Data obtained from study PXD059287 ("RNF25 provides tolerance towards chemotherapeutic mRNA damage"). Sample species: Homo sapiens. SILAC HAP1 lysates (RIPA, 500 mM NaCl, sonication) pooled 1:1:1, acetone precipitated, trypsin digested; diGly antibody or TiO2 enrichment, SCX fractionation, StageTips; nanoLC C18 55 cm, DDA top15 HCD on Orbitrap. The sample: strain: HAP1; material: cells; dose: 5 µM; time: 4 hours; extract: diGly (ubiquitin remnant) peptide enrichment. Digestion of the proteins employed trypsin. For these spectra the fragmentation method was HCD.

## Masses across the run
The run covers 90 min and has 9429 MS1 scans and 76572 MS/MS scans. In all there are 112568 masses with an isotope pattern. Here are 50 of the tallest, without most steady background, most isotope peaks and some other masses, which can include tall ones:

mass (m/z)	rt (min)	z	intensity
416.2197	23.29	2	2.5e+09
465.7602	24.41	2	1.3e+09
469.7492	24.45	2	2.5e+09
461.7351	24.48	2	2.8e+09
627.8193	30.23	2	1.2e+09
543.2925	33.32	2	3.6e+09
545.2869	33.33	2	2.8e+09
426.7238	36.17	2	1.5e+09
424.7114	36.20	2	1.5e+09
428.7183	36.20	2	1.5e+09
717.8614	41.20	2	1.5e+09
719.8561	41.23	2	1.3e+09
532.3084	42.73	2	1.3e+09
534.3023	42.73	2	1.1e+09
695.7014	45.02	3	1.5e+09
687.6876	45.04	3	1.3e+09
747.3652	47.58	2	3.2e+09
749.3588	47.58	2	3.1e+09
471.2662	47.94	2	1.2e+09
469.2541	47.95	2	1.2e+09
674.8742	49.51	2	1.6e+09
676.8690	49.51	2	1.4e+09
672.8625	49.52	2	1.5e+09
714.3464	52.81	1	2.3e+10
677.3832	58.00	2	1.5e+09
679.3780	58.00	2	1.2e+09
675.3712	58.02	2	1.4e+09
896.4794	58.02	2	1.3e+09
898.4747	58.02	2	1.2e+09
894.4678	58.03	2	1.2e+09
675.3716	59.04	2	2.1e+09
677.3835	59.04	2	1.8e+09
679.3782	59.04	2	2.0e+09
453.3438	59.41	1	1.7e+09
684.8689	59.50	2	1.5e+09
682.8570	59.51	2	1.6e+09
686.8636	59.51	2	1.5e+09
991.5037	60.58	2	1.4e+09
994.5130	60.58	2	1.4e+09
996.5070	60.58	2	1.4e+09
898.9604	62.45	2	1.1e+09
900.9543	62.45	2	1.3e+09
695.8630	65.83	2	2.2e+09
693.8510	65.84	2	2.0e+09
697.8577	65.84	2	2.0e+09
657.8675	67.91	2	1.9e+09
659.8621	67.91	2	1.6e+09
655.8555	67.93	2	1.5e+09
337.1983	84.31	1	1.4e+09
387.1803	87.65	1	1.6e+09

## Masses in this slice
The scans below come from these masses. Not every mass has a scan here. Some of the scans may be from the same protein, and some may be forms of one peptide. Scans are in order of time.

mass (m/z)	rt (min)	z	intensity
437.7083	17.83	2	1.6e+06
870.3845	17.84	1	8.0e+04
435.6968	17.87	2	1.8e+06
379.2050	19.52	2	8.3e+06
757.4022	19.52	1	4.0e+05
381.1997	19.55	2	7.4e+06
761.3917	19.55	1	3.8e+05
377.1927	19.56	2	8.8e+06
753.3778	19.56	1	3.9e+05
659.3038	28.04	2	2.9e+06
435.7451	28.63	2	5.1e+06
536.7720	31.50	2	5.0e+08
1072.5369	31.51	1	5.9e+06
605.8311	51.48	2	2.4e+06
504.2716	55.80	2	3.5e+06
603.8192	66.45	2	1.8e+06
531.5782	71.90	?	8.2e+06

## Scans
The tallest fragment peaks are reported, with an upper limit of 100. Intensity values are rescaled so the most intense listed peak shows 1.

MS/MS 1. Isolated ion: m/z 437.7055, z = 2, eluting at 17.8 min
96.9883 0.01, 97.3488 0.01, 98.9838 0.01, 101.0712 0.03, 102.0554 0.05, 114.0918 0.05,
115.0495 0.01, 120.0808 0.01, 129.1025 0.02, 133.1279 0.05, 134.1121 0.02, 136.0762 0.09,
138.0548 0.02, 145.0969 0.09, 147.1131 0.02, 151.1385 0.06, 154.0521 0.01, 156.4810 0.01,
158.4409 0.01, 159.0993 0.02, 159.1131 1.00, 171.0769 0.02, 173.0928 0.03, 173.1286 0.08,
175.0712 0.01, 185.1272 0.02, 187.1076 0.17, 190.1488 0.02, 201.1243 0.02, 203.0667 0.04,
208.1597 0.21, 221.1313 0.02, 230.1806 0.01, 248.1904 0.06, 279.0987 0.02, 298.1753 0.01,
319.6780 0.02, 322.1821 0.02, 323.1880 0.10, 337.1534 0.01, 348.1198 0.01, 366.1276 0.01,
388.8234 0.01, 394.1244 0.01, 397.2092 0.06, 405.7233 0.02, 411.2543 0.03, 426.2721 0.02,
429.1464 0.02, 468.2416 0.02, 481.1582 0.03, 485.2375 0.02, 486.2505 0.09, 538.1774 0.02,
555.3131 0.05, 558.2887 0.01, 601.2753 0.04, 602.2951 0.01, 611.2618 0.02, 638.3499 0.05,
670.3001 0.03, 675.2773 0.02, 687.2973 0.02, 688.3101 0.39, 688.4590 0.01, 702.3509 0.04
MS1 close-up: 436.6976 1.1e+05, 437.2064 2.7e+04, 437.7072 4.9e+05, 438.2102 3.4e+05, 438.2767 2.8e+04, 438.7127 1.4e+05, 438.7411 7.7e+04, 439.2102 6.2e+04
Call: SVSDYDGK[Label:2H(4)]
Chance of being right: 0.90
From: Protein disulfide-isomerase (P4HB, P07237)
What each peak is: 133.13 y(1)-H2O+, 134.11 y(1)-NH3+, 136.08 Y immonium, 151.14 y(1)+, 159.11 a(2)+, 175.07 internal SD-CO, 187.11 b(2)+, 190.15 y(2)-H2O+, 203.07 internal SD, 208.16 y(2)+, 279.10 internal DY, 323.19 y(3)+, 348.12 internal SDY-H2O, 366.13 internal SDY, 394.12 internal DYD, 468.24 y(4)-H2O+, 481.16 internal SDYD, 486.25 y(4)+, 601.28 y(5)+, 670.30 y(6)-H2O+, 688.31 y(6)+

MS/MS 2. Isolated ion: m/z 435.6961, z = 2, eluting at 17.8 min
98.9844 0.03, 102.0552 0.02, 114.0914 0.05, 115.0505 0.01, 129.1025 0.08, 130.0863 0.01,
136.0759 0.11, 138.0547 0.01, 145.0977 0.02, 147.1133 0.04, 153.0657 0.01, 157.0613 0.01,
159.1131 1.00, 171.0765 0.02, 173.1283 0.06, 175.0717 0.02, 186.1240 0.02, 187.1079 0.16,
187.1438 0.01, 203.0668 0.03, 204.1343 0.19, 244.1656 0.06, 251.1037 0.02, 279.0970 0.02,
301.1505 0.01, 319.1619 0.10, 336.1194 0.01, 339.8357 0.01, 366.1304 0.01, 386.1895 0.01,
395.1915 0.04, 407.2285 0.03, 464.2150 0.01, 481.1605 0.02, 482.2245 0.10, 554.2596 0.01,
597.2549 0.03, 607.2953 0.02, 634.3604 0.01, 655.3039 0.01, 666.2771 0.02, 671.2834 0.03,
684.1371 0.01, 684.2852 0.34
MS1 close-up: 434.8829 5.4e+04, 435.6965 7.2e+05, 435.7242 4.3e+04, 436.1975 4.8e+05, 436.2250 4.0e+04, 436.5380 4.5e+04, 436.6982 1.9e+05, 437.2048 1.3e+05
Compared with scan 1, the neutral mass is about 4.02 Da lighter. The peaks in common include that scan's b(2)+. Shifted by that mass: scan 1's y(2)+ to 204.13, y(3)+ to 319.16, y(4)+ to 482.22, y(5)+ to 597.25, y(6)+ to 684.29.
Call: SVSDYDGK
Chance of being right: 0.99
From: Protein disulfide-isomerase (P4HB, P07237)
What each peak is: 129.10 y(1)-H2O+, 130.09 y(1)-NH3+, 136.08 Y immonium, 147.11 y(1)+, 159.11 a(2)+, 175.07 internal SD-CO, 186.12 y(2)-H2O+, 187.11 b(2)+, 203.07 internal SD, 204.13 y(2)+, 251.10 internal DY-CO, 279.10 internal DY, 301.15 y(3)-H2O+, 319.16 y(3)+, 336.12 internal YDG, 366.13 internal SDY, 464.22 y(4)-H2O+, 481.16 internal SDYD, 482.22 y(4)+, 597.25 y(5)+, 666.28 y(6)-H2O+, 684.29 y(6)+

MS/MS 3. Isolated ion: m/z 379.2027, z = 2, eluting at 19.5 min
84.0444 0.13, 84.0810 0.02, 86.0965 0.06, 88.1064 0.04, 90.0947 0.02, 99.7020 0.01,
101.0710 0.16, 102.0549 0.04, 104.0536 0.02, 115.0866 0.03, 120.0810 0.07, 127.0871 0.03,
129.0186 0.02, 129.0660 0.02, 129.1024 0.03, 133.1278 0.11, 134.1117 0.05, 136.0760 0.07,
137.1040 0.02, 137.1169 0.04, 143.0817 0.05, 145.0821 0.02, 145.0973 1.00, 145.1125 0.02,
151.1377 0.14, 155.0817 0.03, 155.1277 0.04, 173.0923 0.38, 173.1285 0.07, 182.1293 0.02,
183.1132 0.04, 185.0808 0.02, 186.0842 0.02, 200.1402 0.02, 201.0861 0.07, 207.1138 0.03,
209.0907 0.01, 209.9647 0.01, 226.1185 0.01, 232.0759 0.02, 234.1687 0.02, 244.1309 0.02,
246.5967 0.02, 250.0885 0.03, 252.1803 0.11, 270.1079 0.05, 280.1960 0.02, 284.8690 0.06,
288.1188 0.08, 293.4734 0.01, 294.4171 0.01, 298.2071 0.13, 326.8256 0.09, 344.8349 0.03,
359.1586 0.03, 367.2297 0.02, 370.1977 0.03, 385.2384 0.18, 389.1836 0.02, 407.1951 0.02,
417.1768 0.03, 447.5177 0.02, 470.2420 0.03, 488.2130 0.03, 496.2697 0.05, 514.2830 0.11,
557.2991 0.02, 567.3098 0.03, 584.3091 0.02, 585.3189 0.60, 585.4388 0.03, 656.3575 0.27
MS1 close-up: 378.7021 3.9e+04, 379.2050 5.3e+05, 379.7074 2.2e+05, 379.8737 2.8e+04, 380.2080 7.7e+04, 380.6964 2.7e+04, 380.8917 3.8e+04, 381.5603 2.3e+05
Call: TAAESFK[Label:2H(4)]
Chance of being right: 0.90
From: Protein disulfide-isomerase (P4HB, P07237)
What each peak is: 84.04 E-H2O immonium, 102.05 E immonium, 115.09 internal AA-CO, 120.08 F immonium, 133.13 y(1)-H2O+, 134.11 y(1)-NH3+, 143.08 internal AA, 145.10 a(2)+, 151.14 y(1)+, 155.08 b(2)-H2O+, 173.09 b(2)+, 201.09 internal AE, 226.12 b(3)-H2O+, 244.13 b(3)+, 270.11 internal AES-H2O, 280.20 y(2)-H2O+, 288.12 internal AES, 298.21 y(2)+, 359.16 internal AAES, 367.23 y(3)-H2O+, 370.20 p-H2O++, 385.24 y(3)+, 496.27 y(4)-H2O+, 514.28 y(4)+, 567.31 y(5)-H2O+, 585.32 y(5)+, 656.36 y(6)+

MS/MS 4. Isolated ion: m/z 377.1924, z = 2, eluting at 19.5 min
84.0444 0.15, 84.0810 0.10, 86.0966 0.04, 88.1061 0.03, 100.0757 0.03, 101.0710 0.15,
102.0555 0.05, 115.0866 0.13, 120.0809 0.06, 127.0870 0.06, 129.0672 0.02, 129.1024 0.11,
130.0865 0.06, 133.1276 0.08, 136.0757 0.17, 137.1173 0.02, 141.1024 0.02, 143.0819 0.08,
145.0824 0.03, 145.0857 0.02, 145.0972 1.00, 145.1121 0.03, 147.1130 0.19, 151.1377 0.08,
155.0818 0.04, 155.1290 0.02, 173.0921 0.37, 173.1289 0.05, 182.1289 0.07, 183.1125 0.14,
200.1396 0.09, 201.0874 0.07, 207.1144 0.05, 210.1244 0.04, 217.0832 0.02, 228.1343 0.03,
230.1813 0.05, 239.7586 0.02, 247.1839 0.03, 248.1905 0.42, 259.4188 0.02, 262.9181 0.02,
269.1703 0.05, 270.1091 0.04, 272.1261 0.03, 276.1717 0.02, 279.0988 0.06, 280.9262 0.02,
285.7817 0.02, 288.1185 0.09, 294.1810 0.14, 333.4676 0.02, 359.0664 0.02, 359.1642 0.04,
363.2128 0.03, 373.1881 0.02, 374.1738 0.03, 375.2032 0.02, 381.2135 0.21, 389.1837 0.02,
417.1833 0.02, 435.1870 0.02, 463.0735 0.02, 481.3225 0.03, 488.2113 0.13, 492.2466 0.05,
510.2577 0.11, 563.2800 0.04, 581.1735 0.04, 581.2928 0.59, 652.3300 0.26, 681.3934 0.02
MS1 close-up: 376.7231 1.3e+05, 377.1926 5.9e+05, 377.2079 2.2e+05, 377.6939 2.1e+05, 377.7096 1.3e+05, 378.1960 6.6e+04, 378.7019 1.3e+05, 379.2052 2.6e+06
Relative to scan 3, the neutral mass is about 4.02 Da lighter. Shared peaks include scan 3's b(2)+. Shifted by that mass: that scan's y(1)+ to 147.11, y(2)+ to 294.18, y(3)+ to 381.21, y(4)+ to 510.26, y(5)+ to 581.29.
Call: TAAESFK
Chance of being right: 0.99
From: Protein disulfide-isomerase (P4HB, P07237)
What each peak is: 84.04 E-H2O immonium, 84.08 K-NH3 immonium, 102.06 E immonium, 115.09 internal AA-CO, 120.08 F immonium, 129.10 y(1)-H2O+, 130.09 y(1)-NH3+, 143.08 internal AA, 145.10 a(2)+, 147.11 y(1)+, 155.08 b(2)-H2O+, 173.09 b(2)+, 201.09 internal AE, 217.08 internal ES, 270.11 internal AES-H2O, 272.13 internal AAE, 276.17 y(2)-H2O+, 288.12 internal AES, 294.18 y(2)+, 381.21 y(3)+, 435.19 internal AESF, 492.25 y(4)-H2O+, 510.26 y(4)+, 563.28 y(5)-H2O+, 581.29 y(5)+, 652.33 y(6)+

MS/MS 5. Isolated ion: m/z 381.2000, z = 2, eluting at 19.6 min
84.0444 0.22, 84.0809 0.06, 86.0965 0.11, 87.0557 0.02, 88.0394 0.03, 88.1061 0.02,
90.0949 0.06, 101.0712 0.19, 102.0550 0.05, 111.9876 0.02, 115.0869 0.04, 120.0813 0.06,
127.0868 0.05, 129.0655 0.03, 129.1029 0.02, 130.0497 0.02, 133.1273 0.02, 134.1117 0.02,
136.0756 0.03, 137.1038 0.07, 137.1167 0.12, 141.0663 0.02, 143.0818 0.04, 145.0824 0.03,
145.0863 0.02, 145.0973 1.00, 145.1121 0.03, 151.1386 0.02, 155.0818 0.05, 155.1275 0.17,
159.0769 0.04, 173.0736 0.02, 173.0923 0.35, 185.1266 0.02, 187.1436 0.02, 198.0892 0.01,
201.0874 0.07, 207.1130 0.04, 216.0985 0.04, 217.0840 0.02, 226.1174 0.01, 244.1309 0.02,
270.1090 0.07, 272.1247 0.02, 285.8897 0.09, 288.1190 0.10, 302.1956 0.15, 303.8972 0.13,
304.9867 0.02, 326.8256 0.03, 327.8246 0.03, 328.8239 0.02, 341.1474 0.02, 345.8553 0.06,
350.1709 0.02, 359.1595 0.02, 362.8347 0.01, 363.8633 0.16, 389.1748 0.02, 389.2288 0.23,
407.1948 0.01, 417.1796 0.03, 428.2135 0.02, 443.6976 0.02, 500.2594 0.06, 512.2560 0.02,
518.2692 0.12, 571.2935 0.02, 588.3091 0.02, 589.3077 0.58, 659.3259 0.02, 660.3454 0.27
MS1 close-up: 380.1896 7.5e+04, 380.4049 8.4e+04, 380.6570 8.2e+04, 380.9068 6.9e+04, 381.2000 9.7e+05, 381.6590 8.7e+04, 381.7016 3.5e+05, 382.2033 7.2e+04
Against scan 4, this peptide measures about 8.02 Da heavier. Recurring here: that scan's b(2)+. Shifted by that mass: scan 4's y(1)+ to 155.13, y(2)+ to 302.20, y(3)+ to 389.23, y(4)+ to 518.27, y(5)+ to 589.31.
Call: TAAESFK[Label:13C(6)15N(2)]
Chance of being right: 0.99
From: Protein disulfide-isomerase (P4HB, P07237)
What each peak is: 84.04 E-H2O immonium, 102.06 E immonium, 115.09 internal AA-CO, 120.08 F immonium, 137.12 y(1)-H2O+, 143.08 internal AA, 145.10 a(2)+, 155.08 b(2)-H2O+, 155.13 y(1)+, 173.09 b(2)+, 201.09 internal AE, 217.08 internal ES, 226.12 b(3)-H2O+, 244.13 b(3)+, 270.11 internal AES-H2O, 272.12 internal AAE, 288.12 internal AES, 302.20 y(2)+, 359.16 internal AAES, 389.23 y(3)+, 500.26 y(4)-H2O+, 518.27 y(4)+, 571.29 y(5)-H2O+, 589.31 y(5)+, 660.35 y(6)+

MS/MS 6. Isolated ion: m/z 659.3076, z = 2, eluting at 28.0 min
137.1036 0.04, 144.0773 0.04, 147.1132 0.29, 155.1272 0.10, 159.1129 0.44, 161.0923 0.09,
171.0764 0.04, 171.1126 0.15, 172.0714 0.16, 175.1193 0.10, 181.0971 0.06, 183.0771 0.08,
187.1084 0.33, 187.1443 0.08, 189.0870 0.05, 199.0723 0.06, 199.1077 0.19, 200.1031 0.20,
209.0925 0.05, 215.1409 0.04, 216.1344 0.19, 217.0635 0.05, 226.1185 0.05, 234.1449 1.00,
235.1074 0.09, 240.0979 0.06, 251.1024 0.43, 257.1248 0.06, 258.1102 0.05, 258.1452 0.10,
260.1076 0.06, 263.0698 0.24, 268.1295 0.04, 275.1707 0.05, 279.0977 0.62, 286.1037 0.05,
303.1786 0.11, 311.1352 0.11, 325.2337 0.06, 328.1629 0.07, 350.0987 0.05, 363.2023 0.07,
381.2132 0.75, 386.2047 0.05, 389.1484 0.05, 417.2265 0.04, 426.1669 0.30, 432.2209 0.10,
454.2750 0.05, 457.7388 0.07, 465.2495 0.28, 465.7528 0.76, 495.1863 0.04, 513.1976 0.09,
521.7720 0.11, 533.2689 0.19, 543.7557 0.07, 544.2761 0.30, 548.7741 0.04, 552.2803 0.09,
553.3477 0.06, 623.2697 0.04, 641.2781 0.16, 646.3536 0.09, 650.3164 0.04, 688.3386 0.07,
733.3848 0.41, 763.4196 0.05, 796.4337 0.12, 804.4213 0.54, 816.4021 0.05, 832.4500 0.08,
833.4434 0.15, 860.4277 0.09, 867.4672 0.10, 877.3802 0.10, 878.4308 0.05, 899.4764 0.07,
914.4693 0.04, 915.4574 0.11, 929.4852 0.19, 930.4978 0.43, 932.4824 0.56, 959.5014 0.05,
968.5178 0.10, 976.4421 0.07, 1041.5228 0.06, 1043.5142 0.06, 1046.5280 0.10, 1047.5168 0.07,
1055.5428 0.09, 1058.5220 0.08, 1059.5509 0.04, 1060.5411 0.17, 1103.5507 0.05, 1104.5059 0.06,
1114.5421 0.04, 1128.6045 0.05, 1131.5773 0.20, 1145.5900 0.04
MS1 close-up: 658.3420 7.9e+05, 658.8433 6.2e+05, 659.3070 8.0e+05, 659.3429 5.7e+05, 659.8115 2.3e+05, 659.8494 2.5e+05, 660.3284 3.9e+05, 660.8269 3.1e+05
Call: M[Oxidation]DSTANEVEAVK[Label:13C(6)15N(2)]
Chance of being right: 0.75
From: Protein disulfide-isomerase (P4HB, P07237), if the peptide is right
What each peak is: 155.13 y(1)+, 199.07 b(2)-CH4SO+, 263.07 b(2)+, 286.10 b(3)-CH4SO+, 325.23 y(3)+, 350.10 b(3)+, 454.28 y(4)+, 553.35 y(5)+, 796.43 y(7)+, 867.47 y(8)+, 968.52 y(9)+, 1055.54 y(10)+

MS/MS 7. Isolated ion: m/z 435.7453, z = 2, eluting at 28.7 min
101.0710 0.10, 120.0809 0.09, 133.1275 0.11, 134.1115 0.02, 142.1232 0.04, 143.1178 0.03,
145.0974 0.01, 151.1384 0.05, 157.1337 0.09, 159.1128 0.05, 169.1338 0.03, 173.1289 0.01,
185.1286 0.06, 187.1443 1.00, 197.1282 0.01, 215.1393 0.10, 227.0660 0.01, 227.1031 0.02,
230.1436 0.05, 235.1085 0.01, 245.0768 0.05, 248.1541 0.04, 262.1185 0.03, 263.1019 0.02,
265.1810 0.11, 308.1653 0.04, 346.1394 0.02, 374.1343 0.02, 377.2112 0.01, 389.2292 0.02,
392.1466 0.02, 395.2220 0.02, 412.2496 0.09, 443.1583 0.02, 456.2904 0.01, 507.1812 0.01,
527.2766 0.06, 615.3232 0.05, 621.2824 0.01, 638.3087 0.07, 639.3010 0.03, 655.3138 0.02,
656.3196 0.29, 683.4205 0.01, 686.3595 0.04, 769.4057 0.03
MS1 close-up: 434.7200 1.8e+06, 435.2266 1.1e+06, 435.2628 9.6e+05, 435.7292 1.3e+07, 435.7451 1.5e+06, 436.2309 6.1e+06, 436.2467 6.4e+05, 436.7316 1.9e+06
Call: ALAPEYAK[Label:13C(6)15N(2)]
Chance of being right: 0.25
From: Protein disulfide-isomerase (P4HB, P07237), if the peptide is right
What each peak is: 157.13 a(2)+, 185.13 b(2)+, 308.17 y(5)++, 389.23 y(3)+, 615.32 y(5)+, 686.36 y(6)+

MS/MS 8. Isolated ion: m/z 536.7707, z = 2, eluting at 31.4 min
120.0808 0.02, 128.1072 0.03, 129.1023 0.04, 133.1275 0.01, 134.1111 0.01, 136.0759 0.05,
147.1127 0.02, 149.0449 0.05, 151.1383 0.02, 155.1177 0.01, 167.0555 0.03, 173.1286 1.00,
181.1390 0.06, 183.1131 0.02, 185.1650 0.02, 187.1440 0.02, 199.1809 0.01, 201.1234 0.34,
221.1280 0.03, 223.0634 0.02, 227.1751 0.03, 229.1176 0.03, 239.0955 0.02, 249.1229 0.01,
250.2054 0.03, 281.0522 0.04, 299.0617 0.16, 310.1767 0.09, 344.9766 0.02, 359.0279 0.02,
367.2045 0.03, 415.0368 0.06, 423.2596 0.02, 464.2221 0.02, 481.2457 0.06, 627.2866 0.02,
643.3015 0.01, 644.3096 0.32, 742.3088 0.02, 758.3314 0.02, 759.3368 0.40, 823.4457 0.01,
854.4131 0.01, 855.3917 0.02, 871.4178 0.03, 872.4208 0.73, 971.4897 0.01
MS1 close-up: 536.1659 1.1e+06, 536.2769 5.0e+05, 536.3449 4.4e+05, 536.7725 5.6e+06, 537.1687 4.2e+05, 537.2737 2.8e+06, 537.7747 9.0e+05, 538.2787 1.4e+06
Call: TVIDYNGER[Label:13C(6)]
Chance of being right: 0.99
From: Protein disulfide-isomerase (P4HB, P07237)
What each peak is: 136.08 Y immonium, 173.13 a(2)+, 181.14 y(1)+, 183.11 b(2)-H2O+, 201.12 b(2)+, 229.12 internal ID, 367.20 y(3)+, 464.22 y(4)-NH3+, 481.25 y(4)+, 627.29 y(5)-NH3+, 644.31 y(5)+, 742.31 y(6)-NH3+, 759.34 y(6)+, 854.41 y(7)-H2O+, 855.39 y(7)-NH3+, 872.42 y(7)+, 971.49 y(8)+

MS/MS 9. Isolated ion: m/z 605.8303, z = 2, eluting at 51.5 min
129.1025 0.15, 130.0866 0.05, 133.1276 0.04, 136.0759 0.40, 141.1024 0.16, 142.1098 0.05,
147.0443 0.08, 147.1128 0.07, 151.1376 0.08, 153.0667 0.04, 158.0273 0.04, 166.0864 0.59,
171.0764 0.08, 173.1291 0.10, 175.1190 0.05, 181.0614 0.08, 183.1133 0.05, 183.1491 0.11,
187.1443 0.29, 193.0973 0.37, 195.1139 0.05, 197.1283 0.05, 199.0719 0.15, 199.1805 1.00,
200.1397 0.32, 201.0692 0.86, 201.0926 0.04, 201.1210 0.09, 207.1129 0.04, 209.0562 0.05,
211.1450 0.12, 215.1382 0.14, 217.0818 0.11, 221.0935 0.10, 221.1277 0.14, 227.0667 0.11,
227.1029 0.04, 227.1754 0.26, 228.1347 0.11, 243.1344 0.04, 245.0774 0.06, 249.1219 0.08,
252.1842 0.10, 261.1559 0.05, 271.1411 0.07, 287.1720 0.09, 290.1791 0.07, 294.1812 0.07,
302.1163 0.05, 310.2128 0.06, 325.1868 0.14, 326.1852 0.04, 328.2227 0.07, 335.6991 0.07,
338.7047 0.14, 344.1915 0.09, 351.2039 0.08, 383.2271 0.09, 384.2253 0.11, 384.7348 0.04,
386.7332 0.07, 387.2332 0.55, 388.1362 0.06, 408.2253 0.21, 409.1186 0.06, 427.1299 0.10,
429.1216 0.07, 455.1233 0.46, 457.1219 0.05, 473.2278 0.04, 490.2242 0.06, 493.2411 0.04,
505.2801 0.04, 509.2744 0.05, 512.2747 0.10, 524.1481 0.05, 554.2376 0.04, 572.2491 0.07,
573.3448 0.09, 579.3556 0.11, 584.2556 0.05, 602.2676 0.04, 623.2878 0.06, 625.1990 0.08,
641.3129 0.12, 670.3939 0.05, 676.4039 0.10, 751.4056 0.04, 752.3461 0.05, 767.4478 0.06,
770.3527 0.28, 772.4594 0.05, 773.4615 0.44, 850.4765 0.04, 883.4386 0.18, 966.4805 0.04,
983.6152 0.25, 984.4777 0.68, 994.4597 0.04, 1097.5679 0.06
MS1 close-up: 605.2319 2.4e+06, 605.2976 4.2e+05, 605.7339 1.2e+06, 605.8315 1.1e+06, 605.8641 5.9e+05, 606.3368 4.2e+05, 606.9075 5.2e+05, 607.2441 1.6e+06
Call: LITLEEEMTK[Label:2H(4)]
Chance of being right: 0.99
From: Protein disulfide-isomerase (P4HB, P07237)
What each peak is: 133.13 y(1)-H2O+, 151.14 y(1)+, 199.18 a(2)+, 227.18 b(2)+, 252.18 y(2)+, 310.21 b(3)-H2O+, 328.22 b(3)+, 383.23 y(3)+, 388.14 internal EEE, 512.27 y(4)+, 641.31 y(5)+, 752.35 y(6)-H2O+, 770.35 y(6)+, 883.44 y(7)+, 966.48 y(8)-H2O+, 984.48 y(8)+, 1097.57 y(9)+

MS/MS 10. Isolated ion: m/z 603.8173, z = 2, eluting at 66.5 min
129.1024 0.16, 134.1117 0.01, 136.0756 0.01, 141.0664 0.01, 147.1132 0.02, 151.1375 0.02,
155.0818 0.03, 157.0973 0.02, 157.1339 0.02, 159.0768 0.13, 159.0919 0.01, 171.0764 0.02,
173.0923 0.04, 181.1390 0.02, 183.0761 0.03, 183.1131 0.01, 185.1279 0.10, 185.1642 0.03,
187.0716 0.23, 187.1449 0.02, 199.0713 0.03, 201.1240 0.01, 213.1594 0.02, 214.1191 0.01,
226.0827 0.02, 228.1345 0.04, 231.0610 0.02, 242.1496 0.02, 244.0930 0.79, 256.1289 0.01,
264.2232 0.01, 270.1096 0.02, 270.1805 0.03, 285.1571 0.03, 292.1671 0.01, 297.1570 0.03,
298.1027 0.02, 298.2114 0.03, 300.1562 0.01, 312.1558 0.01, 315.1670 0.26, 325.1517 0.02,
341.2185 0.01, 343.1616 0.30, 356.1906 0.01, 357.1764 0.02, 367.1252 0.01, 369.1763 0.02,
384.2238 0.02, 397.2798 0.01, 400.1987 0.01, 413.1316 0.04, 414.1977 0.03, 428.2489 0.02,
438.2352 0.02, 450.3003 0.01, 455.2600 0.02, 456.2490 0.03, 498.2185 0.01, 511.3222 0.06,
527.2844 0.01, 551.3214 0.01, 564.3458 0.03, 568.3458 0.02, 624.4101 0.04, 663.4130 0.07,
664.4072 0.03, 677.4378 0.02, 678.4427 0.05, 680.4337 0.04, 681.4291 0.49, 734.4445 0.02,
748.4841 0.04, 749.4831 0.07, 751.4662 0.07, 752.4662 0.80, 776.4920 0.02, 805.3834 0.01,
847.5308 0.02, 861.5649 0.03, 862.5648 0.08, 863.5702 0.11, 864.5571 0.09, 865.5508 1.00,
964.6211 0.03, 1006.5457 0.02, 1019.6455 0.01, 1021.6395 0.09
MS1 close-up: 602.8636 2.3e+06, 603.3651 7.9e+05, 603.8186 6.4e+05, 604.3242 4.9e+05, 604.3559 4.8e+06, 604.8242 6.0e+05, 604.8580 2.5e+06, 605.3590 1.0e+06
Call: EADDIVNWLK[Label:2H(4)]
Chance of being right: 0.90
From: Protein disulfide-isomerase (P4HB, P07237)
What each peak is: 134.11 y(1)-NH3+, 151.14 y(1)+, 159.09 W immonium, 173.09 a(2)+, 183.08 b(2)-H2O+, 264.22 y(2)+, 298.10 b(3)-H2O+, 413.13 b(4)-H2O+, 450.30 y(3)+, 564.35 y(4)+, 663.41 y(5)+, 776.49 y(6)+, 1006.55 y(8)+

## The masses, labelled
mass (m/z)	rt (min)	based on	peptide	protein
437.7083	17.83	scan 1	SVSDYDGK[Label:2H(4)]	P4HB
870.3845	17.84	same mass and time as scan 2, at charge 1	SVSDYDGK	P4HB
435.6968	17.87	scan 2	SVSDYDGK	P4HB
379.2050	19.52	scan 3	TAAESFK[Label:2H(4)]	P4HB
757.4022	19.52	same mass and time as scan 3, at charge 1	TAAESFK[Label:2H(4)]	P4HB
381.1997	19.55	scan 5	TAAESFK[Label:13C(6)15N(2)]	P4HB
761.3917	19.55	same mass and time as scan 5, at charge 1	TAAESFK[Label:13C(6)15N(2)]	P4HB
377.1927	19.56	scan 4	TAAESFK	P4HB
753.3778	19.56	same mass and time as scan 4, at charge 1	TAAESFK	P4HB
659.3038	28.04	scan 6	M[Oxidation]DSTANEVEAVK[Label:13C(6)15N(2)] (uncertain)	P4HB, if the peptide is right
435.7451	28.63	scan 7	ALAPEYAK[Label:13C(6)15N(2)] (only a guess)	P4HB, if the peptide is right
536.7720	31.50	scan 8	TVIDYNGER[Label:13C(6)]	P4HB
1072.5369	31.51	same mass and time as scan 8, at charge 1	TVIDYNGER[Label:13C(6)]	P4HB
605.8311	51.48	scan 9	LITLEEEMTK[Label:2H(4)]	P4HB
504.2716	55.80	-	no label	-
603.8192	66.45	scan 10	EADDIVNWLK[Label:2H(4)]	P4HB
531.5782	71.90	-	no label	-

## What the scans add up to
- Scans 1, 2, 3, 4, 5, 8, 9 and 10: 5 peptides of Protein disulfide-isomerase (P4HB, P07237). These scans cover residues 121-130, 264-271, 277-283, 317-326 and 453-461 of its 508 residues. Scans 6 and 7 may belong here too.